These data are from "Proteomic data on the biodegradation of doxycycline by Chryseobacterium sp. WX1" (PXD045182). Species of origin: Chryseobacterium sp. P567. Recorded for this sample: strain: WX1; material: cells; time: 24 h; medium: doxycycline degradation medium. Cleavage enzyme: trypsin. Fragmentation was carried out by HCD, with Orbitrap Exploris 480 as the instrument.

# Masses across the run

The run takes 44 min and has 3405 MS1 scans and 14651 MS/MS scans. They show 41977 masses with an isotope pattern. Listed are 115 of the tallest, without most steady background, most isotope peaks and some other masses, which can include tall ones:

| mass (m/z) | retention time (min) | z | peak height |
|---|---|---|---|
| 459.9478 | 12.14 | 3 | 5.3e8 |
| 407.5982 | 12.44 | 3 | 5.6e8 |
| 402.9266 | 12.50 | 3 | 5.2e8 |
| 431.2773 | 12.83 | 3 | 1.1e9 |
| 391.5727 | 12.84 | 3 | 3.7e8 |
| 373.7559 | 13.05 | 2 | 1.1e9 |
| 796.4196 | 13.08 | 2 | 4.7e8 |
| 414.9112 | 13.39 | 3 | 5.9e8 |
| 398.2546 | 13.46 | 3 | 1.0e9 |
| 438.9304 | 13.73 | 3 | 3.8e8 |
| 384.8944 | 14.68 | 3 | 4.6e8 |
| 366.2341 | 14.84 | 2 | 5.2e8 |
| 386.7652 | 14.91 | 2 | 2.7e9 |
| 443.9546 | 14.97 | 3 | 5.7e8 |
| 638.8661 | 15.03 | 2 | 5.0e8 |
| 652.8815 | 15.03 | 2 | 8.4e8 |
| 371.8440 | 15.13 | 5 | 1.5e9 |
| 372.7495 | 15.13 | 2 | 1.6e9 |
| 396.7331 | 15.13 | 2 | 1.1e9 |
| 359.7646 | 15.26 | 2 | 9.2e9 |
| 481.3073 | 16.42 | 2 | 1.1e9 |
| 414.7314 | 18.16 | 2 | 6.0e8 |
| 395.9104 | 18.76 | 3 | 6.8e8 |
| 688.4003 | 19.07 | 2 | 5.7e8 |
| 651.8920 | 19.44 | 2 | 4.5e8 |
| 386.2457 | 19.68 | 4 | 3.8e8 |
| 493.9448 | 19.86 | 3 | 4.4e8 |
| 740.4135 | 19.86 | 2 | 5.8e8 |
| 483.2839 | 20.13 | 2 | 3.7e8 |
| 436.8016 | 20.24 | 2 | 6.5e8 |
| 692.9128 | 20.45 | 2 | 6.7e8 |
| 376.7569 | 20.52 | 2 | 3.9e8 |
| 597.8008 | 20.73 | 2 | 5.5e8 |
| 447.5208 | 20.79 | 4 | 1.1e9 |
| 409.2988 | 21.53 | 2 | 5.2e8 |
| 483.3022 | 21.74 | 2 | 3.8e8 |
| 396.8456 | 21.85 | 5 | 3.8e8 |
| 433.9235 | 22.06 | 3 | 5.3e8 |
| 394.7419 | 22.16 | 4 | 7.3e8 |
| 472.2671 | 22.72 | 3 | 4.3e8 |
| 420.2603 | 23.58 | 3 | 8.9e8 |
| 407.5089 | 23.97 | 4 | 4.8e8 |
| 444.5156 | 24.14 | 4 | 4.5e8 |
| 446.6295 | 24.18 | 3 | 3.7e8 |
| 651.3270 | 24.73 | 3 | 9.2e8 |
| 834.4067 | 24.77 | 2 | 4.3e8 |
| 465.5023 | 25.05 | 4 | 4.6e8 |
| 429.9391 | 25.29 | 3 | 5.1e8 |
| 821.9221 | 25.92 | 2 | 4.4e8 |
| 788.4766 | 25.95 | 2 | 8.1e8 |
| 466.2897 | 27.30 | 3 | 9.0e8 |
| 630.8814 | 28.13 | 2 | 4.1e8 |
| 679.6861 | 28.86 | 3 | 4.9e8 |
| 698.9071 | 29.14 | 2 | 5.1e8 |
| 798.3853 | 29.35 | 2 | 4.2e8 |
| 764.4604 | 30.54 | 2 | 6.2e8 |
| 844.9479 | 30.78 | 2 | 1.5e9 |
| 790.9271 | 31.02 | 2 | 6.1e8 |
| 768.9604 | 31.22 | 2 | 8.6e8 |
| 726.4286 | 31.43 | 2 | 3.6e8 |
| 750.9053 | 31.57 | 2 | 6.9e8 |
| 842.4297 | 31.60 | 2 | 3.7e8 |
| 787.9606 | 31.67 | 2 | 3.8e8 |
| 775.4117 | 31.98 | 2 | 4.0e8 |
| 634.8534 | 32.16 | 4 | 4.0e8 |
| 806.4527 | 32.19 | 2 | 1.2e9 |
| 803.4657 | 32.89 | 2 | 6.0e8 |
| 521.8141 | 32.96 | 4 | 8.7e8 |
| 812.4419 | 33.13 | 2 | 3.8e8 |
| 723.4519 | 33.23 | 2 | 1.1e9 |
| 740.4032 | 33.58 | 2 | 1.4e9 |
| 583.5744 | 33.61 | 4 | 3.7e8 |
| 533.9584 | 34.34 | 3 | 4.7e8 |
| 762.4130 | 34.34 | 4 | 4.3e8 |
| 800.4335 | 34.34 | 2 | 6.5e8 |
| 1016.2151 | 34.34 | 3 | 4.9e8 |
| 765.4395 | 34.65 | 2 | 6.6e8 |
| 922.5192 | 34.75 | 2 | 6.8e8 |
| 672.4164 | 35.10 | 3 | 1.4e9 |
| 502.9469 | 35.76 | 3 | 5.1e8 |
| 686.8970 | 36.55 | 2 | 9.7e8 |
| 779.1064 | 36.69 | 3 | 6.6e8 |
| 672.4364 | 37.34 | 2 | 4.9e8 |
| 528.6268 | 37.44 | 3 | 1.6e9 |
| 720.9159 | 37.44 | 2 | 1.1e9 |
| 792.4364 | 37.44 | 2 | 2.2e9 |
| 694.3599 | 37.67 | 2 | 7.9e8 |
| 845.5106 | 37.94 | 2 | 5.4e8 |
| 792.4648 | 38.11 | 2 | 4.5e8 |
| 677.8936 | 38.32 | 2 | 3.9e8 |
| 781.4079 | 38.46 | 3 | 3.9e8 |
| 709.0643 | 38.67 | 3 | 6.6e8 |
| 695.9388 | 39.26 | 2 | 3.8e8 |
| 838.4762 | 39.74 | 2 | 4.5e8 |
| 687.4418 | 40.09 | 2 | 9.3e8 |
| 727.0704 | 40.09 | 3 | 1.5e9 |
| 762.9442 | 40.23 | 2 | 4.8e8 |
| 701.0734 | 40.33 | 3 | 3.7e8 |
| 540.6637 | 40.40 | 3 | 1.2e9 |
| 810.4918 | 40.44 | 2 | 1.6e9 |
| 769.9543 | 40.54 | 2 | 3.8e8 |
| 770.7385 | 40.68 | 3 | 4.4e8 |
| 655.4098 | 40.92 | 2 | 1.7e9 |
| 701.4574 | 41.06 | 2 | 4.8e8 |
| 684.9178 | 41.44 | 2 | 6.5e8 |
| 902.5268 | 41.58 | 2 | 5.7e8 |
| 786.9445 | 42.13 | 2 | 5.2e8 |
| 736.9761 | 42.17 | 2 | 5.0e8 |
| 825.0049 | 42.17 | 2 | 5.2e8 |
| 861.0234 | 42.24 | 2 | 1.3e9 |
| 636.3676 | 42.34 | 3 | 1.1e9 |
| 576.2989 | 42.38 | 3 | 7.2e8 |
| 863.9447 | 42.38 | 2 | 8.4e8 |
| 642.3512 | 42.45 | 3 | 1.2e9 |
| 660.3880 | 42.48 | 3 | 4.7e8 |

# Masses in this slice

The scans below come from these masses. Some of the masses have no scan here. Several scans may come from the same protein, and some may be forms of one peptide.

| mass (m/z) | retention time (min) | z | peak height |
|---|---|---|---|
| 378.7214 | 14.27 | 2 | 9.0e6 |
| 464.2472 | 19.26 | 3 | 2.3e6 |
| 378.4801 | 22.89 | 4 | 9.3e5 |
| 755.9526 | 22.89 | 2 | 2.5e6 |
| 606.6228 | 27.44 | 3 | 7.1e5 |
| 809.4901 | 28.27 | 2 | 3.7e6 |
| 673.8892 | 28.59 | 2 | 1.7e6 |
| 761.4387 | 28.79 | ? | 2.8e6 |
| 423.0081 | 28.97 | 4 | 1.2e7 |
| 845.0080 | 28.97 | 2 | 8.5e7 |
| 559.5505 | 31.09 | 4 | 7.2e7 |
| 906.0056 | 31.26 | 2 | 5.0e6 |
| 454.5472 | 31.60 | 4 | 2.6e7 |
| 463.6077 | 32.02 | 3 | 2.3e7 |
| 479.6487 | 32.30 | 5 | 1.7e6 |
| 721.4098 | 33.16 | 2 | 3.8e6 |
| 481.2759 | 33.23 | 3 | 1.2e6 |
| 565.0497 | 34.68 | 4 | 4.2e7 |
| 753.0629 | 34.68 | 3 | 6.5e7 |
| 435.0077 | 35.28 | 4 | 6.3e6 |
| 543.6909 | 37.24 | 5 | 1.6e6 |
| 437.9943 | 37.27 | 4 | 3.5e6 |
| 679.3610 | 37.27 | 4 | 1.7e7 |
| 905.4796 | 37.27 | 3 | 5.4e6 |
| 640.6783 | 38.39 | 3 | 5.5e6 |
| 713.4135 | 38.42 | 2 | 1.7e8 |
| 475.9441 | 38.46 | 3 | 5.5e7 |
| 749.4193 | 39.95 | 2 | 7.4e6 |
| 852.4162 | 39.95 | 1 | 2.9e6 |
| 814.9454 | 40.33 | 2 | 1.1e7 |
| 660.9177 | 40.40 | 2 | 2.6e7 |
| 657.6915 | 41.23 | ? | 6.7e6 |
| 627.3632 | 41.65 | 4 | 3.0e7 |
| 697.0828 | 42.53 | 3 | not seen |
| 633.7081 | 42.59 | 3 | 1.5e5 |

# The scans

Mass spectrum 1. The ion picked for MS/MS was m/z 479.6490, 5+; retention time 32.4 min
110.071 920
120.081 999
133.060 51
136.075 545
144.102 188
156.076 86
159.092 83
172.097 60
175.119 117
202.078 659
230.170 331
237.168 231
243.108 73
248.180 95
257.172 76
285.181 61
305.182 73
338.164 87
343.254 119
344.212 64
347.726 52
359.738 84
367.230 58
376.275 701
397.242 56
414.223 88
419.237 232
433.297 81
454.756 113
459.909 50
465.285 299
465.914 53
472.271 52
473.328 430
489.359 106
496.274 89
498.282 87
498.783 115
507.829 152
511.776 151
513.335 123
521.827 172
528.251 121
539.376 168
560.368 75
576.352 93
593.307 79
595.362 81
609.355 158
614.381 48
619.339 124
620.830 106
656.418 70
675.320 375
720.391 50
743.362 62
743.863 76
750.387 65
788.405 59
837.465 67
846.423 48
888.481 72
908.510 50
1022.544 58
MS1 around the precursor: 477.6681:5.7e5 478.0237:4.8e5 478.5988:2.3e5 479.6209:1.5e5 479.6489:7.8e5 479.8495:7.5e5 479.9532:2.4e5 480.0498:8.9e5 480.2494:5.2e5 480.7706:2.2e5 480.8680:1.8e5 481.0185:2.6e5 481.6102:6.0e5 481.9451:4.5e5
Likeliest peptide: unidentified

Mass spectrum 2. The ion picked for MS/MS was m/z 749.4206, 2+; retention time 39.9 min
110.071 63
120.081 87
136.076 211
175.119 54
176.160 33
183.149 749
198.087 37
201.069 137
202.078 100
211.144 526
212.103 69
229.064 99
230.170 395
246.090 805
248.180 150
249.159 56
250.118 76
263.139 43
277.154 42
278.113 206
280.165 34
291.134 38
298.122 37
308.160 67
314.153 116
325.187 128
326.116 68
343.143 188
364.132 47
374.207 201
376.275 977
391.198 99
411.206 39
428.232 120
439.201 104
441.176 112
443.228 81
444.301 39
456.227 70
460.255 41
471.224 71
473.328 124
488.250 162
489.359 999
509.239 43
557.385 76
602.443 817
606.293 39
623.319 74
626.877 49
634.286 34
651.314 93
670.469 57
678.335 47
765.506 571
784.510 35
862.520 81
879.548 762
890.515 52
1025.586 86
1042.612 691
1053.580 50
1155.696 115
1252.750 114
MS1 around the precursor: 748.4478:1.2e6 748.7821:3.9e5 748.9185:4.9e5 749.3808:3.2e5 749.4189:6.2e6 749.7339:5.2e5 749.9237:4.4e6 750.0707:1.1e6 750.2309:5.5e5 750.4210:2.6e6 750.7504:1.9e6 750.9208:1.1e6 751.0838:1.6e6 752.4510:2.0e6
Likeliest peptide: MNPLYNYLLK[+229.1629] (very strong, 99%)
Source protein: Phenylacetate-CoA oxygenase subunit PaaI (paaI, A0A411DSI0, Chryseobacterium indologenes)
Interpreted peaks: 376.275: y1+ | 489.359: y2+ | 602.443: y3+ | 765.506: y4+ | 879.548: y5+ | 1042.612: y6+ | 1155.696: y7+ | 1252.750: y8+ | 626.877: y8++ | 246.090: b2+ | 343.143: b3+ | 456.227: b4+ | 862.520: y5-NH3+ | 1025.586: y6-NH3+ | 229.064: b2-NH3+ | 326.116: b3-NH3+ | 439.201: b4-NH3+ | 428.232: a4+ | 183.149: internal PL-CO | 211.144: internal PL | 212.103: internal NP | 249.159: internal LY-CO | 250.118: internal YN-CO | 277.154: internal LY | 278.113: internal YN | 325.187: internal NPL | 374.207: internal PLY | 391.198: internal LYN | 441.176: internal YNY | 488.250: internal NPLY | 651.314: internal PLYNY | 136.076: immonium Y | 230.170: tag ion

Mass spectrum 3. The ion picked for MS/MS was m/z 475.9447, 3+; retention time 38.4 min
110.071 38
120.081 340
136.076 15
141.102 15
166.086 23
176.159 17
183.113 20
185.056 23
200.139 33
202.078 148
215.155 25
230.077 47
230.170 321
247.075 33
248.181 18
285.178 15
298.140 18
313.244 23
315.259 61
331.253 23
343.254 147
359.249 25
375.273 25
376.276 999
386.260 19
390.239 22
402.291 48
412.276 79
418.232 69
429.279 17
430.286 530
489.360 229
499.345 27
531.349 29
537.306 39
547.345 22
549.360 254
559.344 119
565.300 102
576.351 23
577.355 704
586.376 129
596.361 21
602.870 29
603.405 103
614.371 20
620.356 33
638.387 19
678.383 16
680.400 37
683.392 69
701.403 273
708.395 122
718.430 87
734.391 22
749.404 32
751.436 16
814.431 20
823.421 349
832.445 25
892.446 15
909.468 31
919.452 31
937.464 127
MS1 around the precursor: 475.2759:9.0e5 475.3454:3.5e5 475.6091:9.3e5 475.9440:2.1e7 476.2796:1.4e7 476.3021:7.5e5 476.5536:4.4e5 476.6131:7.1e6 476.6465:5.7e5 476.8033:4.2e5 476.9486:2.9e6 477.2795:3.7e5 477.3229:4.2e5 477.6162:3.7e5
Likeliest peptide: [+229.1629]-LSFMDNLK[+229.1629] (very strong, 99%)
Source protein: Phenylacetic acid degradation bifunctional protein PaaZ (paaZ, A0A411DSJ9, Chryseobacterium indologenes)
Interpreted peaks: 376.276: y1+ | 489.360: y2+ | 603.405: y3+ | 718.430: y4+ | 343.254: b1+ | 430.286: b2+ | 577.355: b3+ | 708.395: b4+ | 823.421: b5+ | 937.464: b6+ | 359.249: y1-NH3+ | 586.376: y3-NH3+ | 701.403: y4-NH3+ | 832.445: y5-NH3+ | 412.276: b2-H2O+ | 559.344: b3-H2O+ | 919.452: b6-H2O+ | 315.259: a1+ | 402.291: a2+ | 549.360: a3+ | 680.400: a4+ | 909.468: a6+ | 230.077: internal DN | 247.075: internal MD | 120.081: immonium F | 230.170: tag ion

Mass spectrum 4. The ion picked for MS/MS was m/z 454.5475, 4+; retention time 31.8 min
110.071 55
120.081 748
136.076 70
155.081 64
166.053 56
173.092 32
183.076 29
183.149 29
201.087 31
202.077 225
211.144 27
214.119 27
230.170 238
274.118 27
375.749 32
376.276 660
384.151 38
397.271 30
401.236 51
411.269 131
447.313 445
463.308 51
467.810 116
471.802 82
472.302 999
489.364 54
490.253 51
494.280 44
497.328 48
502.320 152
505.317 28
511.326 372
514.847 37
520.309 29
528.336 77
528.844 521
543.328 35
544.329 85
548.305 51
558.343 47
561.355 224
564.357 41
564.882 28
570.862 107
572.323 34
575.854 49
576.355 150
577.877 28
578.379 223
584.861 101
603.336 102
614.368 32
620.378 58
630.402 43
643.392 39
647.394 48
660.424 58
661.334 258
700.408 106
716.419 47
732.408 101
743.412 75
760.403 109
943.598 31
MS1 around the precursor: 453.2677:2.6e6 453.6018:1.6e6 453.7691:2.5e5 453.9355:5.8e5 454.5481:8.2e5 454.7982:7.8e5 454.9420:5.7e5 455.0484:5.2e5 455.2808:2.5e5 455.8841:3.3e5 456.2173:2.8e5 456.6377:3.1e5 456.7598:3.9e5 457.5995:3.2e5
Likeliest peptide: [+229.1629]-K[+229.1629]LGADLVVNAK[+229.1629] (very strong, 99%)
Source protein: alcohol dehydrogenase (adhP, A0A411DJ47, Chryseobacterium indologenes)
Interpreted peaks: 376.276: y1+ | 447.313: y2+ | 561.355: y3+ | 660.424: y4+ | 943.598: b5+ | 472.302: b5++ | 528.844: b6++ | 578.379: b7++ | 544.329: y3-NH3+ | 643.392: y4-NH3+ | 214.119: internal VN | 230.170: tag ion

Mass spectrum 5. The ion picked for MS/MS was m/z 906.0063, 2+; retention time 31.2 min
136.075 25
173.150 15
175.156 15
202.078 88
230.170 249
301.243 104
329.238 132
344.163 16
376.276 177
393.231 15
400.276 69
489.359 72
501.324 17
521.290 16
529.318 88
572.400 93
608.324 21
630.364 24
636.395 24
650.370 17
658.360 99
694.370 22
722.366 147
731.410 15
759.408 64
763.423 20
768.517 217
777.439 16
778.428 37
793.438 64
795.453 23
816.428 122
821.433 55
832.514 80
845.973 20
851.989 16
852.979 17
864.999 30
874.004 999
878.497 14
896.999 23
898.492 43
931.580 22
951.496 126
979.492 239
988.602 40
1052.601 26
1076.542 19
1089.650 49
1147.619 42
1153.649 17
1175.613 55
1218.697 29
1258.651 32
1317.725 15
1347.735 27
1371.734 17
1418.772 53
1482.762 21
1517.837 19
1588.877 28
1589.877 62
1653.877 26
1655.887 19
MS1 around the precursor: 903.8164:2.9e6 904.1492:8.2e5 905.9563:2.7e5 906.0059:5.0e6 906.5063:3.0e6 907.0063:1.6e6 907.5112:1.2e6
Likeliest peptide: [+229.1629]-VAEETGYPVM[+15.9949]IK[+229.1629] (very strong, 99%)
Source protein: Biotin carboxylase (accC, A0A1Z3W569, Chryseobacterium indologenes)
Interpreted peaks: 376.276: y1+ | 489.359: y2+ | 636.395: y3+ | 832.514: y5+ | 1052.601: y7+ | 1153.649: y8+ | 1482.762: y11+ | 329.238: b1+ | 400.276: b2+ | 529.318: b3+ | 658.360: b4+ | 759.408: b5+ | 816.428: b6+ | 979.492: b7+ | 1076.542: b8+ | 1175.613: b9+ | 572.400: y3-CH4SO+ | 768.517: y5-CH4SO+ | 931.580: y6-CH4SO+ | 988.602: y7-CH4SO+ | 1089.650: y8-CH4SO+ | 1218.697: y9-CH4SO+ | 1347.735: y10-CH4SO+ | 1418.772: y11-CH4SO+ | 1258.651: b10-CH4SO+ | 1371.734: b11-CH4SO+ | 301.243: a1+ | 501.324: a3+ | 630.364: a4+ | 731.410: a5+ | 951.496: a7+ | 1147.619: a9+ | 874.004: prec-CH4SO++ | 896.999: prec-H2O++ | 344.163: internal PVM[+15.9949] | 136.075: immonium Y | 230.170: tag ion

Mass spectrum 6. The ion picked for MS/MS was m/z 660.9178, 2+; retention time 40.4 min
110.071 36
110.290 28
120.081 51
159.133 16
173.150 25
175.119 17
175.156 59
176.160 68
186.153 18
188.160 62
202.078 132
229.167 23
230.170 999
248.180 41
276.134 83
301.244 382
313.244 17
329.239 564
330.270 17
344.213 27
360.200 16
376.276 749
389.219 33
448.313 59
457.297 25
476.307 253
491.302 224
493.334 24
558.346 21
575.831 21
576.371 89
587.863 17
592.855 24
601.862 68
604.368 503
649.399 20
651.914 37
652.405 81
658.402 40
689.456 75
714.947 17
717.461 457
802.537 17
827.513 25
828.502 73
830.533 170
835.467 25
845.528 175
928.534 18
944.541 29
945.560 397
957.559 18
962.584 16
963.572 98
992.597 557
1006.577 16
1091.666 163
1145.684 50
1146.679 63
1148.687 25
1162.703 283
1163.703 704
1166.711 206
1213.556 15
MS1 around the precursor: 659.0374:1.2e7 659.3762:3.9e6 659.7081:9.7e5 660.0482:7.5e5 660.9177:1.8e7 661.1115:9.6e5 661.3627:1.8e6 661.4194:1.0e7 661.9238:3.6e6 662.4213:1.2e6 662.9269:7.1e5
Likeliest peptide: [+229.1629]-VFQLLDK[+229.1629] (very strong, 99%)
Source protein: protein-tyrosine-phosphatase (EG352_00010, A0AAD0YSU8, Chryseobacterium indologenes)
Interpreted peaks: 376.276: y1+ | 491.302: y2+ | 845.528: y5+ | 992.597: y6+ | 329.239: b1+ | 476.307: b2+ | 604.368: b3+ | 830.533: b5+ | 945.560: b6+ | 827.513: y5-H2O+ | 828.502: y5-NH3+ | 928.534: b6-NH3+ | 301.244: a1+ | 448.313: a2+ | 576.371: a3+ | 802.537: a5+ | 651.914: prec-H2O++ | 652.405: prec-NH3++ | 276.134: internal FQ | 389.219: internal FQL | 120.081: immonium F | 230.170: tag ion

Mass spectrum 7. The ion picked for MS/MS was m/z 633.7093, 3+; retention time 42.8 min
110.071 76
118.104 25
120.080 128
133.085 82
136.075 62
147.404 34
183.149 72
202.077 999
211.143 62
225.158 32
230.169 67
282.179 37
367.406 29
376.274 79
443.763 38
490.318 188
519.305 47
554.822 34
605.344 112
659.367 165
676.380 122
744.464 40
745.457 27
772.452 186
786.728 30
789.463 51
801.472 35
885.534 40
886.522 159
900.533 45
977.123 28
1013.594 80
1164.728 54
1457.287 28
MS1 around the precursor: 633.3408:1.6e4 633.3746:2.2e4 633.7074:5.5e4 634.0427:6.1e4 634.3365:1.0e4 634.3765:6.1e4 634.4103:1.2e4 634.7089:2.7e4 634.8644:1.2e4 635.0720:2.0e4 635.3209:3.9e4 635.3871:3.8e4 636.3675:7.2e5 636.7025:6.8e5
Likeliest peptide: [+229.1629]-AGPFGLLQPLADGGK[+229.1629] (very strong, 99%)
Source protein: NADH-quinone oxidoreductase subunit H (nuoH, A0A411DPH0, Chryseobacterium indologenes)
Interpreted peaks: 376.274: y1+ | 490.318: y3+ | 605.344: y4+ | 676.380: y5+ | 789.463: y6+ | 886.522: y7+ | 443.763: y7++ | 659.367: b5+ | 772.452: b6+ | 885.534: b7+ | 1013.594: b8+ | 183.149: internal PL-CO | 211.143: internal PL | 282.179: internal PLA | 120.080: immonium F | 230.169: tag ion

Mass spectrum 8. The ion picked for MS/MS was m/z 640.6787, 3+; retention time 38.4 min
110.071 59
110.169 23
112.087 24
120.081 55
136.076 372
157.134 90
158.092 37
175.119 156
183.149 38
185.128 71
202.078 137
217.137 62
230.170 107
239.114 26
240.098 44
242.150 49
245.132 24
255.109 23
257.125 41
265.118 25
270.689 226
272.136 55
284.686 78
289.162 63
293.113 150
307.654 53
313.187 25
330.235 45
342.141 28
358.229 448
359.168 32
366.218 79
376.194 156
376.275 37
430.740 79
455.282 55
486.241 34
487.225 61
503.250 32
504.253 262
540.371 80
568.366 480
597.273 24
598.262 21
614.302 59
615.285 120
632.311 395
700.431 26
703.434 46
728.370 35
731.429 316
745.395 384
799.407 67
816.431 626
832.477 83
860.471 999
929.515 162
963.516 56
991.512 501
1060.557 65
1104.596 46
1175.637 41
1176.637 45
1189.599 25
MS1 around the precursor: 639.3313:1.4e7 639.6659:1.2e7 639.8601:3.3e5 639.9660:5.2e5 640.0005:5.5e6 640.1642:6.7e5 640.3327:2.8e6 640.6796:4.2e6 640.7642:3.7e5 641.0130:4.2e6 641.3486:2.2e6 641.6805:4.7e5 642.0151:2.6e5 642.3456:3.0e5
Likeliest peptide: [+229.1629]-QPIYEMIALQQSNR (very strong, 99%)
Source protein: Carboxypeptidase-like regulatory domain-containing protein (EU348_16000, A0A411DQE6, Chryseobacterium indologenes)
Interpreted peaks: 175.119: y1+ | 289.162: y2+ | 376.194: y3+ | 504.253: y4+ | 632.311: y5+ | 745.395: y6+ | 816.431: y7+ | 929.515: y8+ | 1060.557: y9+ | 1189.599: y10+ | 358.229: b1+ | 455.282: b2+ | 568.366: b3+ | 731.429: b4+ | 860.471: b5+ | 991.512: b6+ | 1104.596: b7+ | 1175.637: b8+ | 158.092: y1-NH3+ | 272.136: y2-NH3+ | 359.168: y3-NH3+ | 486.241: y4-H2O+ | 487.225: y4-NH3+ | 614.302: y5-H2O+ | 615.285: y5-NH3+ | 307.654: y5-H2O++ | 728.370: y6-NH3+ | 799.407: y7-NH3+ | 330.235: a1+ | 540.371: a3+ | 703.434: a4+ | 832.477: a5+ | 963.516: a6+ | 157.134: internal IA-CO | 185.128: internal IA | 217.137: internal MI-CO | 242.150: internal LQ | 245.132: internal MI | 257.125: internal QQ | 265.118: internal YE-CO | 293.113: internal YE | 313.187: internal ALQ | 503.250: internal PIYE | 112.087: immonium R-NH3 | 136.076: immonium Y | 230.170: tag ion | 1176.637: b8+ 13C

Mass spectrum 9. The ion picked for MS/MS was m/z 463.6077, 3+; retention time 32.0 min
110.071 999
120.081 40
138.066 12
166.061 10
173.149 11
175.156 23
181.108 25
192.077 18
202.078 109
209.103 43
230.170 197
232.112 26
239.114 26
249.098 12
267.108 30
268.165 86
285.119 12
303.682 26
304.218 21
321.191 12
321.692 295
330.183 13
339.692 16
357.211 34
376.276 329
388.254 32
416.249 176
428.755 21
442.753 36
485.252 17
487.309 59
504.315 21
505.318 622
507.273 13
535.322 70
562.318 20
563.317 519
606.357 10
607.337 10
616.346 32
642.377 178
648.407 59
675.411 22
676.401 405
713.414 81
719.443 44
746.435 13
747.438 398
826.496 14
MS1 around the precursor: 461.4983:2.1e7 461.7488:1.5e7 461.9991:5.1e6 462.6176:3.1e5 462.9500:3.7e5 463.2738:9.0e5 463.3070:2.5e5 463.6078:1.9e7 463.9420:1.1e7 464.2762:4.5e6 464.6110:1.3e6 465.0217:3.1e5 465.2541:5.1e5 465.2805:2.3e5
Likeliest peptide: [+229.1629]-WFLAHEK[+229.1629] (very strong, 99%)
Source protein: Carboxypeptidase-like regulatory domain-containing protein (EU348_16000, A0A411DQE6, Chryseobacterium indologenes)
Interpreted peaks: 376.276: y1+ | 505.318: y2+ | 642.377: y3+ | 321.692: y3++ | 713.414: y4+ | 357.211: y4++ | 826.496: y5+ | 416.249: b1+ | 563.317: b2+ | 676.401: b3+ | 747.438: b4+ | 442.753: b5++ | 507.273: b6++ | 487.309: y2-H2O+ | 388.254: a1+ | 535.322: a2+ | 648.407: a3+ | 719.443: a4+ | 181.108: internal AH-CO | 209.103: internal AH | 239.114: internal HE-CO | 249.098: internal HE-H2O | 267.108: internal HE | 110.071: immonium H | 120.081: immonium F | 230.170: tag ion

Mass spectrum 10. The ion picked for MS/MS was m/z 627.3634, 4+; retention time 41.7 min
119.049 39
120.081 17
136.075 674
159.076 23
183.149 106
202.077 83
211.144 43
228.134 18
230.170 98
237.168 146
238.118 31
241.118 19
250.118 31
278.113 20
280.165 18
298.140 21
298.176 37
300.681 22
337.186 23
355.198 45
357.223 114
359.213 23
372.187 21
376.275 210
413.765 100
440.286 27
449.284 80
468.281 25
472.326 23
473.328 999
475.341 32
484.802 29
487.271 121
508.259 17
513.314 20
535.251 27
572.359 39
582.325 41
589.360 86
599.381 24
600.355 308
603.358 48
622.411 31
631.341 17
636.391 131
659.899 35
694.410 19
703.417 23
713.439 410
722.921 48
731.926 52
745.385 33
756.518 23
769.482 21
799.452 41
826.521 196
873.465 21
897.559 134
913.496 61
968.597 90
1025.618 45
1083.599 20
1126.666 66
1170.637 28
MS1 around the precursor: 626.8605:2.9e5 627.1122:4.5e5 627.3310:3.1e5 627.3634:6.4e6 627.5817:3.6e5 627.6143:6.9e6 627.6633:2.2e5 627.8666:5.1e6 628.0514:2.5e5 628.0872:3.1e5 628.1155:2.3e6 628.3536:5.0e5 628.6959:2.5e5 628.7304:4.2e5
Likeliest peptide: [+229.1629]-EQILLAAGTPISGINYYPK[+229.1629] (very strong, 99%)
Source protein: Biotin carboxylase (accC, A0A1Z3W569, Chryseobacterium indologenes)
Interpreted peaks: 376.275: y1+ | 473.328: y2+ | 237.168: y2++ | 636.391: y3+ | 799.452: y4+ | 913.496: y5+ | 1083.599: y7+ | 1170.637: y8+ | 359.213: b1+ | 487.271: b2+ | 600.355: b3+ | 713.439: b4+ | 826.521: b5+ | 897.559: b6+ | 968.597: b7+ | 1025.618: b8+ | 1126.666: b9+ | 572.359: a3+ | 159.076: internal GT | 183.149: internal PI-CO | 211.144: internal PI | 228.134: internal IN | 250.118: internal NY-CO | 278.113: internal NY | 280.165: internal PIS-H2O | 298.176: internal PIS | 355.198: internal PISG | 372.187: internal SGIN | 468.281: internal PISGI | 582.325: internal PISGIN | 136.075: immonium Y | 230.170: tag ion

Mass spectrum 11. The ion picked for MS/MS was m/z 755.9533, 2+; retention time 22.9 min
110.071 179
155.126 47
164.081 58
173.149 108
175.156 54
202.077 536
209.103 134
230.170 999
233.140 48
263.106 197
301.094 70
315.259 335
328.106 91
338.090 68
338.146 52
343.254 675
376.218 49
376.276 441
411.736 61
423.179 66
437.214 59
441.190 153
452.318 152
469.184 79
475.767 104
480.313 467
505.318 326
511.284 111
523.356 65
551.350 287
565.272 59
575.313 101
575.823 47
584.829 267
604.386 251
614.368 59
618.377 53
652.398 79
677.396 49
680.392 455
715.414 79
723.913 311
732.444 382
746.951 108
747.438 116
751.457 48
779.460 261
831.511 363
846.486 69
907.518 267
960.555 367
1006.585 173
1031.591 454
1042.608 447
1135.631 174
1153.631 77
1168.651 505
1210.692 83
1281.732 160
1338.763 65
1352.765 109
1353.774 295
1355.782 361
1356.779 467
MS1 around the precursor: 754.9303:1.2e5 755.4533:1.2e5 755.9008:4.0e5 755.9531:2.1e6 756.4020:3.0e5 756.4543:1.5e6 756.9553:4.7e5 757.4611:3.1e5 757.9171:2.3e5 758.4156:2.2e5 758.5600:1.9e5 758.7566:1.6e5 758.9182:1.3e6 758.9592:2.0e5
Likeliest peptide: [+229.1629]-LHAEVQVEK[+229.1629] (very strong, 99%)
Source protein: SRPBCC domain-containing protein (EU348_09800, A0A411DM67, Chryseobacterium indologenes)
Interpreted peaks: 376.276: y1+ | 505.318: y2+ | 604.386: y3+ | 732.444: y4+ | 831.511: y5+ | 960.555: y6+ | 1031.591: y7+ | 1168.651: y8+ | 584.829: y8++ | 343.254: b1+ | 480.313: b2+ | 551.350: b3+ | 680.392: b4+ | 779.460: b5+ | 907.518: b6+ | 1006.585: b7+ | 1135.631: b8+ | 715.414: y4-NH3+ | 575.823: y8-H2O++ | 315.259: a1+ | 452.318: a2+ | 523.356: a3+ | 652.398: a4+ | 746.951: prec-H2O++ | 747.438: prec-NH3++ | 209.103: internal HA | 338.146: internal HAE | 437.214: internal HAEV | 110.071: immonium H | 230.170: tag ion

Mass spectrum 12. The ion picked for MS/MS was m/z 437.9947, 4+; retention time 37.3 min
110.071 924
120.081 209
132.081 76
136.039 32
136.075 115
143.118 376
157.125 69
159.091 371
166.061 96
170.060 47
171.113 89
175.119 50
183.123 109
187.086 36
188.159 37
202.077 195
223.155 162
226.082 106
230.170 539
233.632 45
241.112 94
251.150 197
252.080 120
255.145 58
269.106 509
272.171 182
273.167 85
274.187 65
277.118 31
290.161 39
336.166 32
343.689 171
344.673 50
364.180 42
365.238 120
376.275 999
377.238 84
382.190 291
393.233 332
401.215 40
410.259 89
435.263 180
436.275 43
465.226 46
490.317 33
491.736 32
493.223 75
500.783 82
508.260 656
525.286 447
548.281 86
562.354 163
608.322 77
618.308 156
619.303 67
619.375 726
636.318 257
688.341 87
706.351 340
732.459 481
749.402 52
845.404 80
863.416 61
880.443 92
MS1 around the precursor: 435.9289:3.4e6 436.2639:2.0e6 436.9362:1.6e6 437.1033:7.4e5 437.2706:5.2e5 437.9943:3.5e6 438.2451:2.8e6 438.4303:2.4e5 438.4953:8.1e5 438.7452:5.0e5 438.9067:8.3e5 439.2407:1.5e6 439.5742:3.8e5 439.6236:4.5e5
Likeliest peptide: [+229.1629]-YDQLMHLGWK[+229.1629] (very strong, 99%)
Source protein: NADH-quinone oxidoreductase subunit H (nuoH, A0A411DPH0, Chryseobacterium indologenes)
Interpreted peaks: 376.275: y1+ | 562.354: y2+ | 619.375: y3+ | 732.459: y4+ | 435.263: y5++ | 500.783: y6++ | 393.233: b1+ | 508.260: b2+ | 636.318: b3+ | 749.402: b4+ | 880.443: b5+ | 273.167: y2-NH3++ | 618.308: b3-H2O+ | 863.416: b5-NH3+ | 365.238: a1+ | 608.322: a3+ | 143.118: internal LG-CO | 171.113: internal LG | 223.155: internal HL-CO | 241.112: internal MH-CO | 251.150: internal HL | 269.106: internal MH | 382.190: internal LMH | 110.071: immonium H | 136.075: immonium Y | 159.091: immonium W | 230.170: tag ion

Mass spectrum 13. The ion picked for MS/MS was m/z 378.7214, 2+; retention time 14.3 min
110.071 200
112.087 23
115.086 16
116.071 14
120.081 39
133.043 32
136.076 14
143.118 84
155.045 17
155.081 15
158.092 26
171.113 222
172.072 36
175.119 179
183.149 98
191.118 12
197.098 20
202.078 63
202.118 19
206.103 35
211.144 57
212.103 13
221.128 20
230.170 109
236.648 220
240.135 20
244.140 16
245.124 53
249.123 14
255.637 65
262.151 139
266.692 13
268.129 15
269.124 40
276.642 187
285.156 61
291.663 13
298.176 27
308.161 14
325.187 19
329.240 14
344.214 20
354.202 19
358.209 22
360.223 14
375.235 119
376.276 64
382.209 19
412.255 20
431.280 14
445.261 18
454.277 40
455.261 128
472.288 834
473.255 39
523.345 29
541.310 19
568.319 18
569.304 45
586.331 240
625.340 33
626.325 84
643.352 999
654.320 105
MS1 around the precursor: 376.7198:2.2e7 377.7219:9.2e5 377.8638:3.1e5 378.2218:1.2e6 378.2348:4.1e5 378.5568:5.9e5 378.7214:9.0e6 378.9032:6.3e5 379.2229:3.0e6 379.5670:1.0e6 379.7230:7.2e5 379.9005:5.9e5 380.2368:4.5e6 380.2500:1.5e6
Likeliest peptide: IGNPLSR (very strong, 99%)
Source protein: Phenylacetic acid degradation bifunctional protein PaaZ (paaZ, A0A411DSJ9, Chryseobacterium indologenes)
Interpreted peaks: 175.119: y1+ | 262.151: y2+ | 375.235: y3+ | 472.288: y4+ | 236.648: y4++ | 586.331: y5+ | 643.352: y6+ | 171.113: b2+ | 285.156: b3+ | 382.209: b4+ | 158.092: y1-NH3+ | 244.140: y2-H2O+ | 245.124: y2-NH3+ | 358.209: y3-NH3+ | 454.277: y4-H2O+ | 455.261: y4-NH3+ | 568.319: y5-H2O+ | 569.304: y5-NH3+ | 625.340: y6-H2O+ | 626.325: y6-NH3+ | 268.129: b3-NH3+ | 143.118: a2+ | 172.072: internal GN | 183.149: internal PL-CO | 211.144: internal PL | 212.103: internal NP | 269.124: internal GNP | 298.176: internal PLS | 325.187: internal NPL | 112.087: immonium R-NH3

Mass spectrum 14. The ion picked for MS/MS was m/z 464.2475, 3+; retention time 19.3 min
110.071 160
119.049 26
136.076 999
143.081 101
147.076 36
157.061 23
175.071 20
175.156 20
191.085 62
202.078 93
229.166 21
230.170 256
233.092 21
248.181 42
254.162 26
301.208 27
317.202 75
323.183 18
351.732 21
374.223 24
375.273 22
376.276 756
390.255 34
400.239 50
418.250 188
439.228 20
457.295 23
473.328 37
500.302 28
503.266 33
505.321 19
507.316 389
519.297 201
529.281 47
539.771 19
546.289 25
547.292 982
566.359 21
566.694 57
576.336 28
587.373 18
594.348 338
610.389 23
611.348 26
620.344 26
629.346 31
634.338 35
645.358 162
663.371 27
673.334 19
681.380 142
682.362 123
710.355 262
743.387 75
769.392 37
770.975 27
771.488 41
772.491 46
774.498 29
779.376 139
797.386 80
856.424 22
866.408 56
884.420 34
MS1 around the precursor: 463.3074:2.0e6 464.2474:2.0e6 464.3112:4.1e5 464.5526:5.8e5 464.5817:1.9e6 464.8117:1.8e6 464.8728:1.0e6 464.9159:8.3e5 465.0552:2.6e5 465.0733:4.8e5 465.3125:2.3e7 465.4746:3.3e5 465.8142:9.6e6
Likeliest peptide: [+229.1629]-STEYSSMK[+229.1629] (very strong, 99%)
Source protein: NADH-quinone oxidoreductase subunit H (nuoH, A0A411DPH0, Chryseobacterium indologenes)
Interpreted peaks: 376.276: y1+ | 507.316: y2+ | 254.162: y2++ | 594.348: y3+ | 681.380: y4+ | 317.202: b1+ | 418.250: b2+ | 547.292: b3+ | 710.355: b4+ | 797.386: b5+ | 884.420: b6+ | 576.336: y3-H2O+ | 663.371: y4-H2O+ | 400.239: b2-H2O+ | 529.281: b3-H2O+ | 779.376: b5-H2O+ | 866.408: b6-H2O+ | 390.255: a2+ | 519.297: a3+ | 682.362: a4+ | 769.392: a5+ | 856.424: a6+ | 147.076: internal SS-CO | 157.061: internal SS-H2O | 175.071: internal SS | 136.076: immonium Y | 230.170: tag ion

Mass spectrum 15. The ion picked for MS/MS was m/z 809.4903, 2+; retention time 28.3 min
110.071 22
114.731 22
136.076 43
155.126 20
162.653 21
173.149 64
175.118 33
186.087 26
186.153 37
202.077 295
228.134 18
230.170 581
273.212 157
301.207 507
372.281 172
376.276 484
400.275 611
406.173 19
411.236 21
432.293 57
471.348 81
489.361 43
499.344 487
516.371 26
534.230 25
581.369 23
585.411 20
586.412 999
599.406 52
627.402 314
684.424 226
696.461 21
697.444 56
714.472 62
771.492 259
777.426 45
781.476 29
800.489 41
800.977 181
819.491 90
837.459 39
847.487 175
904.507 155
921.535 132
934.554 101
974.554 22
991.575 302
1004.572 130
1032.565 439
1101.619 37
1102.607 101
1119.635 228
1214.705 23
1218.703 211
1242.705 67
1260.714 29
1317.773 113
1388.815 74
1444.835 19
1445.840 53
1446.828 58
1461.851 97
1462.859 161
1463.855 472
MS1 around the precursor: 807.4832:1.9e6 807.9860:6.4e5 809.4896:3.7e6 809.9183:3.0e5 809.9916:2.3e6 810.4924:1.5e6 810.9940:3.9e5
Likeliest peptide: [+229.1629]-AVVQGYGQPLK[+229.1629] (very strong, 99%)
Source protein: alcohol dehydrogenase (adhP, A0A411DJ47, Chryseobacterium indologenes)
Interpreted peaks: 376.276: y1+ | 489.361: y2+ | 586.412: y3+ | 714.472: y4+ | 771.492: y5+ | 934.554: y6+ | 991.575: y7+ | 1119.635: y8+ | 1218.703: y9+ | 1317.773: y10+ | 301.207: b1+ | 400.275: b2+ | 499.344: b3+ | 627.402: b4+ | 684.424: b5+ | 847.487: b6+ | 904.507: b7+ | 1032.565: b8+ | 1242.705: b10+ | 696.461: y4-H2O+ | 697.444: y4-NH3+ | 974.554: y7-NH3+ | 1102.607: y8-NH3+ | 273.212: a1+ | 372.281: a2+ | 471.348: a3+ | 599.406: a4+ | 819.491: a6+ | 1004.572: a8+ | 1214.705: a10+ | 800.489: prec-H2O++ | 800.977: prec-NH3++ | 186.087: internal QG | 228.134: internal VQ | 406.173: internal QGYG | 136.076: immonium Y | 230.170: tag ion

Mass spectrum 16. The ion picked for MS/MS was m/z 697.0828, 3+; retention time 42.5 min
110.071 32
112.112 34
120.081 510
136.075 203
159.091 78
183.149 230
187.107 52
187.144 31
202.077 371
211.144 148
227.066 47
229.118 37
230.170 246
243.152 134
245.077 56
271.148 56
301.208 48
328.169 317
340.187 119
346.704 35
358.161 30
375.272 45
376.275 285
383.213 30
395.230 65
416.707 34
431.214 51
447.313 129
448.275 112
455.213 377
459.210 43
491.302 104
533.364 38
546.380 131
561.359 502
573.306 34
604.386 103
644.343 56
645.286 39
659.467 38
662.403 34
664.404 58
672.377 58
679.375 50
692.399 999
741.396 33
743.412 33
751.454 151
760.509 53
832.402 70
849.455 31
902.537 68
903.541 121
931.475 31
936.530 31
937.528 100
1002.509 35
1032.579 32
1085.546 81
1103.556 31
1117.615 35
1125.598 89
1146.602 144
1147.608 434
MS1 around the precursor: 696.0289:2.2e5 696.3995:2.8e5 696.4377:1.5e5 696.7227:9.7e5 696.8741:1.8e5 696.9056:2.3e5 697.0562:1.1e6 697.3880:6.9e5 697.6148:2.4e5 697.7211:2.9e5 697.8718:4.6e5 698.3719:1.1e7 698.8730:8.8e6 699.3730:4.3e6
Likeliest peptide: [+229.1629]-DEVVC[+57.0215]VATILTLVAK[+229.1629] (strong, 90%)
Source protein: a variant or close relative of Phenylacetic acid degradation bifunctional protein PaaZ (paaZ, A0A411DSJ9, Chryseobacterium indologenes)
Interpreted peaks: 376.275: y1+ | 447.313: y2+ | 546.380: y3+ | 659.467: y4+ | 760.509: y5+ | 573.306: b3+ | 672.377: b4+ | 832.402: b5+ | 931.475: b6+ | 1002.509: b7+ | 1103.556: b8+ | 1085.546: b8-H2O+ | 230.170: tag ion

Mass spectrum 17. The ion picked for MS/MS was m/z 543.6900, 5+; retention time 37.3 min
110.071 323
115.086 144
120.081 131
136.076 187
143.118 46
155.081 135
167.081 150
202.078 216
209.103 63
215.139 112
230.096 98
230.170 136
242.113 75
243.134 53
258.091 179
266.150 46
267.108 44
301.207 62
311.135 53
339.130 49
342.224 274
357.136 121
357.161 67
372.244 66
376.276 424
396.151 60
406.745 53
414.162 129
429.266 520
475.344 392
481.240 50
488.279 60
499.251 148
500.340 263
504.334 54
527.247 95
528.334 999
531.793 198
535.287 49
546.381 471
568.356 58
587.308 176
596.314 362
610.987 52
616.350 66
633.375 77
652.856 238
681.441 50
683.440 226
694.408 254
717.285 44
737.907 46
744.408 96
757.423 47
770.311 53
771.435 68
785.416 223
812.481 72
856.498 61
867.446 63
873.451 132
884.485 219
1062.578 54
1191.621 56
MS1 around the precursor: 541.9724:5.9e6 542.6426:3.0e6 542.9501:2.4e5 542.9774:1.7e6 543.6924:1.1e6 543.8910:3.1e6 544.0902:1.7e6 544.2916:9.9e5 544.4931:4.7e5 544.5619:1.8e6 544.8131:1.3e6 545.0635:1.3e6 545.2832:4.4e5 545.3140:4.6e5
Likeliest peptide: [+229.1629]-AAGVPC[+57.0215]VPGSDGLIESYEHAVK[+229.1629] (very strong, 99%)
Source protein: Biotin carboxylase (accC, A0A1Z3W569, Chryseobacterium indologenes)
Interpreted peaks: 376.276: y1+ | 475.344: y2+ | 546.381: y3+ | 683.440: y4+ | 342.224: y4++ | 812.481: y5+ | 406.745: y5++ | 488.279: y6++ | 1062.578: y7+ | 531.793: y7++ | 1191.621: y8+ | 596.314: y8++ | 652.856: y9++ | 737.907: y11++ | 867.446: y14++ | 610.987: y15+++ | 301.207: b1+ | 372.244: b2+ | 429.266: b3+ | 528.334: b4+ | 785.416: b6+ | 884.485: b7+ | 587.308: y8-H2O++ | 500.340: a4+ | 757.423: a6+ | 155.081: internal PG | 209.103: internal HA | 215.139: internal IE-CO | 230.096: internal PC[+57.0215]-CO | 242.113: internal PGS | 243.134: internal IE | 258.091: internal PC[+57.0215] | 267.108: internal EH | 357.161: internal VPC[+57.0215] | 414.162: internal PGSDG | 527.247: internal PGSDGL | 110.071: immonium H | 136.076: immonium Y | 230.170: tag ion
Likely interfering peptide: [+229.1629]-GELSQELTAGITIEQK[+229.1629] (4+, m/z 544.56): 504.334: y2+ | 616.350: b4+ | 633.375: y3+ | 744.408: b5+ | 873.451: b6+

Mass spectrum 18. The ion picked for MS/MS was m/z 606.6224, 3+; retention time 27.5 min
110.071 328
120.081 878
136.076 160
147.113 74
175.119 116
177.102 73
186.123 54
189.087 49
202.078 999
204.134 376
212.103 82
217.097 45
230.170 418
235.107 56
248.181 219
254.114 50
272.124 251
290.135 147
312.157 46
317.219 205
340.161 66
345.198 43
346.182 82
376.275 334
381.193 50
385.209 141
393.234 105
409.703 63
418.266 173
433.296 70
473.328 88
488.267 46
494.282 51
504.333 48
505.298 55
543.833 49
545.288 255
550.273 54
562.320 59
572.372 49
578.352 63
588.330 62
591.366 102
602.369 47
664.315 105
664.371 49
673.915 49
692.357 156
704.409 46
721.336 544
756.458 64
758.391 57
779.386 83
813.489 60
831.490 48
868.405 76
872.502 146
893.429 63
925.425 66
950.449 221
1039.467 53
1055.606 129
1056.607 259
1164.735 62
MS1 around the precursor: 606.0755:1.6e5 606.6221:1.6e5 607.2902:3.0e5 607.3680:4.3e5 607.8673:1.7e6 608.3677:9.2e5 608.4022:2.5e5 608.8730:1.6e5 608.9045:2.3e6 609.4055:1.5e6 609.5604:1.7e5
Likeliest peptide: [+229.1629]-GGGSGFSGGGFGGGGFGGGR (very strong, 99%)
Source protein: Keratin, type II cytoskeletal 2 epidermal (KRT2, P35908, Homo sapiens) (or a close relative), a common contaminant
Interpreted peaks: 175.119: y1+ | 346.182: y4+ | 550.273: y6+ | 664.315: y8+ | 721.336: y9+ | 868.405: y10+ | 925.425: y11+ | 1039.467: y13+ | 488.267: b4+ | 545.288: b5+ | 692.357: b6+ | 779.386: b7+ | 893.429: b9+ | 950.449: b10+ | 120.081: immonium F | 230.170: tag ion

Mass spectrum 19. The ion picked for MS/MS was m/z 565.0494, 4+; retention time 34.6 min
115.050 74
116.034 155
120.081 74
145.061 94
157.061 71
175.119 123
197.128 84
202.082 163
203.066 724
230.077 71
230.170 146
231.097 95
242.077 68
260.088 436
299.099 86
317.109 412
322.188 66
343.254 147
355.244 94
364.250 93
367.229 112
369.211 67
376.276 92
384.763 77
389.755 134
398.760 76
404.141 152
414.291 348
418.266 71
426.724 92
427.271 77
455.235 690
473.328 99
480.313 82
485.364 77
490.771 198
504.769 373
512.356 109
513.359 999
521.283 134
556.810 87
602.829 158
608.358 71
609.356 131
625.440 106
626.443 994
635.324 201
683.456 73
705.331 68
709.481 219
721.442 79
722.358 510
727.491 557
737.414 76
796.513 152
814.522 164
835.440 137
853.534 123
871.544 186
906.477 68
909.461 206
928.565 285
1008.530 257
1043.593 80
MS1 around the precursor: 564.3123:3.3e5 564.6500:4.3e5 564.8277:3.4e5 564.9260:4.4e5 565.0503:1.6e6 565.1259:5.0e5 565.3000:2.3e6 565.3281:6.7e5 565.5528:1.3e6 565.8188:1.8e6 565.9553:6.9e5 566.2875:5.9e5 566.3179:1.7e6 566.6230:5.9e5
Likeliest peptide: [+229.1629]-HIEQDGVITEALSNAQFR (very strong, 99%)
Source protein: Translation initiation factor IF-1 (infA, A0A0N0IVB2, Chryseobacterium indologenes)
Interpreted peaks: 175.119: y1+ | 322.188: y2+ | 521.283: y4+ | 635.324: y5+ | 722.358: y6+ | 835.440: y7+ | 906.477: y8+ | 367.229: b1+ | 480.313: b2+ | 609.356: b3+ | 737.414: b4+ | 369.211: b4++ | 426.724: b5++ | 909.461: b6+ | 455.235: b6++ | 1008.530: b7+ | 504.769: b7++ | 705.331: y6-NH3+ | 602.829: b9-H2O++ | 120.081: immonium F | 230.170: tag ion

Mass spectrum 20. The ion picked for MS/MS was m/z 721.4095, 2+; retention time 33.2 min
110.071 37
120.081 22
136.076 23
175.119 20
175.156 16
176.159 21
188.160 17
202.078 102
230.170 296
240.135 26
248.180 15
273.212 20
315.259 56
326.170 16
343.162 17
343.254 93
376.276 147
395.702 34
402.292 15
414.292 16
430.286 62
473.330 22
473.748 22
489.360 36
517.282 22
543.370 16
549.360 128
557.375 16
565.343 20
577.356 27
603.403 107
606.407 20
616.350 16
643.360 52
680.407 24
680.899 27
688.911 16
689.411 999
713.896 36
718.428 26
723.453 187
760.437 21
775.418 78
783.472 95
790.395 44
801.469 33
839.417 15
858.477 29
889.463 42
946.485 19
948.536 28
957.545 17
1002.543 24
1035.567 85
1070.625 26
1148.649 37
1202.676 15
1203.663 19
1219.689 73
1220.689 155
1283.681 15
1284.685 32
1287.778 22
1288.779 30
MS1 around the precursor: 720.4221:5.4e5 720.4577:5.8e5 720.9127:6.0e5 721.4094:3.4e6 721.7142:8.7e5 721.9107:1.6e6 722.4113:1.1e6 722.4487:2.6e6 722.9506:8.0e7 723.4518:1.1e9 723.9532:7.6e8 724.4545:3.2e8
Compared with scan 3, the neutral mass is about 15.99 Da heavier. Shared peaks include scan 3's b1+, b2+, b3+, y1+, y2+, y3+ and y4+. Shifted by that mass: that scan's b5+ to 839.417.
Likeliest peptide: [+229.1629]-LSFM[+15.9949]DNLK[+229.1629] (very strong, 99%)
Source protein: Phenylacetic acid degradation bifunctional protein PaaZ (paaZ, A0A411DSJ9, Chryseobacterium indologenes)
Interpreted peaks: 376.276: y1+ | 489.360: y2+ | 603.403: y3+ | 718.428: y4+ | 343.254: b1+ | 430.286: b2+ | 577.356: b3+ | 839.417: b5+ | 801.469: y5-CH4SO+ | 948.536: y6-CH4SO+ | 1035.567: y7-CH4SO+ | 775.418: b5-CH4SO+ | 889.463: b6-CH4SO+ | 1002.543: b7-CH4SO+ | 315.259: a1+ | 402.292: a2+ | 549.360: a3+ | 689.411: prec-CH4SO++ | 120.081: immonium F | 230.170: tag ion

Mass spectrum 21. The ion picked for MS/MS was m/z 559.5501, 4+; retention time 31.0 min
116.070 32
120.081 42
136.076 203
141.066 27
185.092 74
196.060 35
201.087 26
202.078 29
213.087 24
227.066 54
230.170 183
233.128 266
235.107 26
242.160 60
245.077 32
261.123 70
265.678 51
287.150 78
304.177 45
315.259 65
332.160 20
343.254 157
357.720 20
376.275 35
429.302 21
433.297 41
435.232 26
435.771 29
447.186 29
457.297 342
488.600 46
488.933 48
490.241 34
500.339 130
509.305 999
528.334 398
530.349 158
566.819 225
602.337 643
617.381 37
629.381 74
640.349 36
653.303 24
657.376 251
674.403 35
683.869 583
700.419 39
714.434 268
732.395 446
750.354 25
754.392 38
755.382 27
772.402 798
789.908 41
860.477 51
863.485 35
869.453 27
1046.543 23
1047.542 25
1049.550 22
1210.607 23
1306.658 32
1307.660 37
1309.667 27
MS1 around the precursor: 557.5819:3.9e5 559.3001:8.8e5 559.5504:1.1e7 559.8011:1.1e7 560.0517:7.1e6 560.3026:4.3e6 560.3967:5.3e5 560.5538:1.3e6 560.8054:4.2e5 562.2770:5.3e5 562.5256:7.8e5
Likeliest peptide: [+229.1629]-INAEDPYADFRPSPGK[+229.1629] (very strong, 99%)
Source protein: Biotin carboxylase (accC, A0A1Z3W569, Chryseobacterium indologenes)
Interpreted peaks: 376.275: y1+ | 433.297: y2+ | 530.349: y3+ | 265.678: y3++ | 617.381: y4+ | 714.434: y5+ | 357.720: y5++ | 435.771: y6++ | 509.305: y7++ | 566.819: y8++ | 602.337: y9++ | 683.869: y10++ | 732.395: y11++ | 488.600: y11+++ | 789.908: y12++ | 343.254: b1+ | 457.297: b2+ | 528.334: b3+ | 657.376: b4+ | 772.402: b5+ | 869.453: b6+ | 640.349: b4-NH3+ | 754.392: b5-H2O+ | 755.382: b5-NH3+ | 315.259: a1+ | 429.302: a2+ | 500.339: a3+ | 629.381: a4+ | 185.092: internal PS | 201.087: internal AE | 213.087: internal DP | 227.066: internal ED-H2O | 233.128: internal PY-CO | 235.107: internal YA | 245.077: internal ED | 261.123: internal PY | 304.177: internal FR | 332.160: internal PYA | 447.186: internal DPYA | 490.241: internal ADFR | 750.354: internal PYADFR | 120.081: immonium F | 136.076: immonium Y | 230.170: tag ion | 488.933: y11+++ 13C

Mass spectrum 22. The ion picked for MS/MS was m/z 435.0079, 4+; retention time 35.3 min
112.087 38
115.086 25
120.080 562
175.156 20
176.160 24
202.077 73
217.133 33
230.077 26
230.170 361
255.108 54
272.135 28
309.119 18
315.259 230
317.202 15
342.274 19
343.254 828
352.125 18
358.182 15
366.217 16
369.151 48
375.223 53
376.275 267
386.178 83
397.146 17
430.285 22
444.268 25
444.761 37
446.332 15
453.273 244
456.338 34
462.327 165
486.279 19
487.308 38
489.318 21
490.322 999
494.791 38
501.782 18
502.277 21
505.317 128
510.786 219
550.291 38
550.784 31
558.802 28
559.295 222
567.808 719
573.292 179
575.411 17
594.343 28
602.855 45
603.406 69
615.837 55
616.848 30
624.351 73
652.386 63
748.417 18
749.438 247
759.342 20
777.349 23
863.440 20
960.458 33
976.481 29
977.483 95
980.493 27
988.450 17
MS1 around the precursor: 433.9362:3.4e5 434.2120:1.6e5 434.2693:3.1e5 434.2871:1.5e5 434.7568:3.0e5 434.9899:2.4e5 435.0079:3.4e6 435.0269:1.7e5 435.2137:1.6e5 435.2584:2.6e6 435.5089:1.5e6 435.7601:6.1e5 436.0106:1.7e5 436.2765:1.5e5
Likeliest peptide: [+229.1629]-LFLNDRPFEK[+229.1629] (very strong, 99%)
Source protein: a variant or close relative of Phenylacetic acid degradation bifunctional protein PaaZ (paaZ, A0A411DSJ9, Chryseobacterium indologenes)
Interpreted peaks: 376.275: y1+ | 505.317: y2+ | 652.386: y3+ | 749.438: y4+ | 375.223: y4++ | 453.273: y5++ | 510.786: y6++ | 567.808: y7++ | 624.351: y8++ | 343.254: b1+ | 490.322: b2+ | 603.406: b3+ | 494.791: b6++ | 616.848: b8++ | 487.308: y2-H2O+ | 366.217: y4-H2O++ | 444.268: y5-H2O++ | 444.761: y5-NH3++ | 501.782: y6-H2O++ | 502.277: y6-NH3++ | 558.802: y7-H2O++ | 559.295: y7-NH3++ | 615.837: y8-NH3++ | 486.279: b6-NH3++ | 315.259: a1+ | 462.327: a2+ | 575.411: a3+ | 230.077: internal ND | 272.135: internal DR | 386.178: internal NDR | 112.087: immonium R-NH3 | 120.080: immonium F | 230.170: tag ion

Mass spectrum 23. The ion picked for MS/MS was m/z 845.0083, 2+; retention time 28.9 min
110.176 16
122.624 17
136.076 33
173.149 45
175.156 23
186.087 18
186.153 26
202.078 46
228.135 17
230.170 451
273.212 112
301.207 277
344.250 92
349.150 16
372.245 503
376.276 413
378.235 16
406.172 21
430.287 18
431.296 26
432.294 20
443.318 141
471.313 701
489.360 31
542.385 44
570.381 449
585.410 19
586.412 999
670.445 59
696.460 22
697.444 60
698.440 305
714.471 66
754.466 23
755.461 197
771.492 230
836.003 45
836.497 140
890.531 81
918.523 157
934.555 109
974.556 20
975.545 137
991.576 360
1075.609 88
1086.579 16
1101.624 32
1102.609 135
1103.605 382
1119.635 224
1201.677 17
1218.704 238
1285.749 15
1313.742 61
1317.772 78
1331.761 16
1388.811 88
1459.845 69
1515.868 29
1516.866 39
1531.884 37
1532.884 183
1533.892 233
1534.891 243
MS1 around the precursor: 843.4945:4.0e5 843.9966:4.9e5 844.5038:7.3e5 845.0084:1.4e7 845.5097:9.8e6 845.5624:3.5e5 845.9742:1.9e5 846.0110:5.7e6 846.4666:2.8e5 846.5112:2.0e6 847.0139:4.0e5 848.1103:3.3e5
Against scan 15, this peptide measures about 71.04 Da heavier. The peaks in common include that scan's y3+, y4+, y5+, y6+, y7+, y8+, y9+ and y10+. Moved by the same mass: that scan's b2+ to 471.313 (b3+ here), b3+ to 570.381 (b4+ here), b4+ to 698.440 (b5+ here), b5+ to 755.461 (b6+ here), b6+ to 918.523 (b7+ here).
Likeliest peptide: [+229.1629]-AAVVQGYGQPLK[+229.1629] (very strong, 99%)
Source protein: alcohol dehydrogenase (adhP, A0A411DJ47, Chryseobacterium indologenes)
Interpreted peaks: 376.276: y1+ | 489.360: y2+ | 586.412: y3+ | 714.471: y4+ | 771.492: y5+ | 934.555: y6+ | 991.576: y7+ | 1119.635: y8+ | 1218.704: y9+ | 1317.772: y10+ | 1388.811: y11+ | 301.207: b1+ | 372.245: b2+ | 471.313: b3+ | 570.381: b4+ | 698.440: b5+ | 755.461: b6+ | 918.523: b7+ | 975.545: b8+ | 1103.605: b9+ | 1313.742: b11+ | 696.460: y4-H2O+ | 697.444: y4-NH3+ | 754.466: y5-NH3+ | 974.556: y7-NH3+ | 1102.609: y8-NH3+ | 1201.677: y9-NH3+ | 1086.579: b9-NH3+ | 273.212: a1+ | 344.250: a2+ | 443.318: a3+ | 542.385: a4+ | 670.445: a5+ | 890.531: a7+ | 1075.609: a9+ | 1285.749: a11+ | 836.003: prec-H2O++ | 836.497: prec-NH3++ | 186.087: internal QG | 228.135: internal VQ | 349.150: internal QGY | 406.172: internal QGYG | 136.076: immonium Y | 230.170: tag ion

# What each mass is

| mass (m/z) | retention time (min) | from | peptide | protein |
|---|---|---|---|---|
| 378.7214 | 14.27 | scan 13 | IGNPLSR | paaZ |
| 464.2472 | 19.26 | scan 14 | [+229.1629]-STEYSSMK[+229.1629] | nuoH |
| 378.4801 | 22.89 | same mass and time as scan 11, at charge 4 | [+229.1629]-LHAEVQVEK[+229.1629] | SRPBCC domain-containing protein (A0A411DM67) |
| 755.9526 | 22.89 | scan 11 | [+229.1629]-LHAEVQVEK[+229.1629] | SRPBCC domain-containing protein (A0A411DM67) |
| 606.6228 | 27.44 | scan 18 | [+229.1629]-GGGSGFSGGGFGGGGFGGGR | KRT2 of Homo sapiens (or a close relative), a contaminant |
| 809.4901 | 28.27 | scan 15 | [+229.1629]-AVVQGYGQPLK[+229.1629] | adhP |
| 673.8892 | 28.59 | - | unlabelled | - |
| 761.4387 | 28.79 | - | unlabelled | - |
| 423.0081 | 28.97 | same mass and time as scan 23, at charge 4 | [+229.1629]-AAVVQGYGQPLK[+229.1629] | adhP |
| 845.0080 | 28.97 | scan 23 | [+229.1629]-AAVVQGYGQPLK[+229.1629] | adhP |
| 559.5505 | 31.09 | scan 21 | [+229.1629]-INAEDPYADFRPSPGK[+229.1629] | accC |
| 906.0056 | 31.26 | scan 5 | [+229.1629]-VAEETGYPVM[+15.9949]IK[+229.1629] | accC |
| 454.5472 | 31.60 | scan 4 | [+229.1629]-K[+229.1629]LGADLVVNAK[+229.1629] | adhP |
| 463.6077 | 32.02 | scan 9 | [+229.1629]-WFLAHEK[+229.1629] | Carboxypeptidase-like regulatory domain-containing protein (A0A411DQE6) |
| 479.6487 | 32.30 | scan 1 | unlabelled | - |
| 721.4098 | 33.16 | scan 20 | [+229.1629]-LSFM[+15.9949]DNLK[+229.1629] | paaZ |
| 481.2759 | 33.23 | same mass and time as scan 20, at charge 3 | [+229.1629]-LSFM[+15.9949]DNLK[+229.1629] | paaZ |
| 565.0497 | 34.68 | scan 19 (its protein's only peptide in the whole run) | [+229.1629]-HIEQDGVITEALSNAQFR | infA (rests on one peptide) |
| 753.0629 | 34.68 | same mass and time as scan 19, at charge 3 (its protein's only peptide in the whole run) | [+229.1629]-HIEQDGVITEALSNAQFR | infA (rests on one peptide) |
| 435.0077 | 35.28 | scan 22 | [+229.1629]-LFLNDRPFEK[+229.1629] | a variant or close relative of paaZ |
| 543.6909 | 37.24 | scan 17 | [+229.1629]-AAGVPC[+57.0215]VPGSDGLIESYEHAVK[+229.1629] | accC |
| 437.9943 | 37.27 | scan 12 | [+229.1629]-YDQLMHLGWK[+229.1629] | nuoH |
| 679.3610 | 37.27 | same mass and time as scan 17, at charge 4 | [+229.1629]-AAGVPC[+57.0215]VPGSDGLIESYEHAVK[+229.1629] | accC |
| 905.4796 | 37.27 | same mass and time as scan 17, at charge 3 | [+229.1629]-AAGVPC[+57.0215]VPGSDGLIESYEHAVK[+229.1629] | accC |
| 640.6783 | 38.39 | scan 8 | [+229.1629]-QPIYEMIALQQSNR | Carboxypeptidase-like regulatory domain-containing protein (A0A411DQE6) |
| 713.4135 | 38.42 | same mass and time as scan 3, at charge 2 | [+229.1629]-LSFMDNLK[+229.1629] | paaZ |
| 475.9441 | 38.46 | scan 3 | [+229.1629]-LSFMDNLK[+229.1629] | paaZ |
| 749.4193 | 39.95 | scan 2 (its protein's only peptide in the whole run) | MNPLYNYLLK[+229.1629] | paaI (rests on one peptide) |
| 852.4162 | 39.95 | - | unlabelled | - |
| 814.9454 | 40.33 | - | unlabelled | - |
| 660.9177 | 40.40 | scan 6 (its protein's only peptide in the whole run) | [+229.1629]-VFQLLDK[+229.1629] | protein-tyrosine-phosphatase (A0AAD0YSU8) (rests on one peptide) |
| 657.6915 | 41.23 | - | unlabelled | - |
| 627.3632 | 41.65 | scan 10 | [+229.1629]-EQILLAAGTPISGINYYPK[+229.1629] | accC |
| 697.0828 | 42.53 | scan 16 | [+229.1629]-DEVVC[+57.0215]VATILTLVAK[+229.1629] | a variant or close relative of paaZ |
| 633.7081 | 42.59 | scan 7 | [+229.1629]-AGPFGLLQPLADGGK[+229.1629] | nuoH |

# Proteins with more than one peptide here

- Scans 3, 13, 16, 20 and 22: 4 peptides of Phenylacetic acid degradation bifunctional protein PaaZ (paaZ, A0A411DSJ9, Chryseobacterium indologenes) or of its close relatives.
- Scans 4, 15 and 23: 3 peptides of alcohol dehydrogenase (adhP, A0A411DJ47, Chryseobacterium indologenes). These scans cover residues 8-19 and 210-220 of its 344 residues.
- Scans 5, 10, 17 and 21: 4 peptides of Biotin carboxylase (accC, A0A1Z3W569, Chryseobacterium indologenes). These scans cover residues 125-158, 311-329 and 337-352 of its 451 residues.
- Scans 7, 12 and 14: 3 peptides of NADH-quinone oxidoreductase subunit H (nuoH, A0A411DPH0, Chryseobacterium indologenes). These scans cover residues 45-59, 241-248 and 323-332 of its 354 residues.
- Scans 8 and 9: 2 peptides of Carboxypeptidase-like regulatory domain-containing protein (EU348_16000, A0A411DQE6, Chryseobacterium indologenes). These scans cover residues 214-227 and 315-321 of its 799 residues.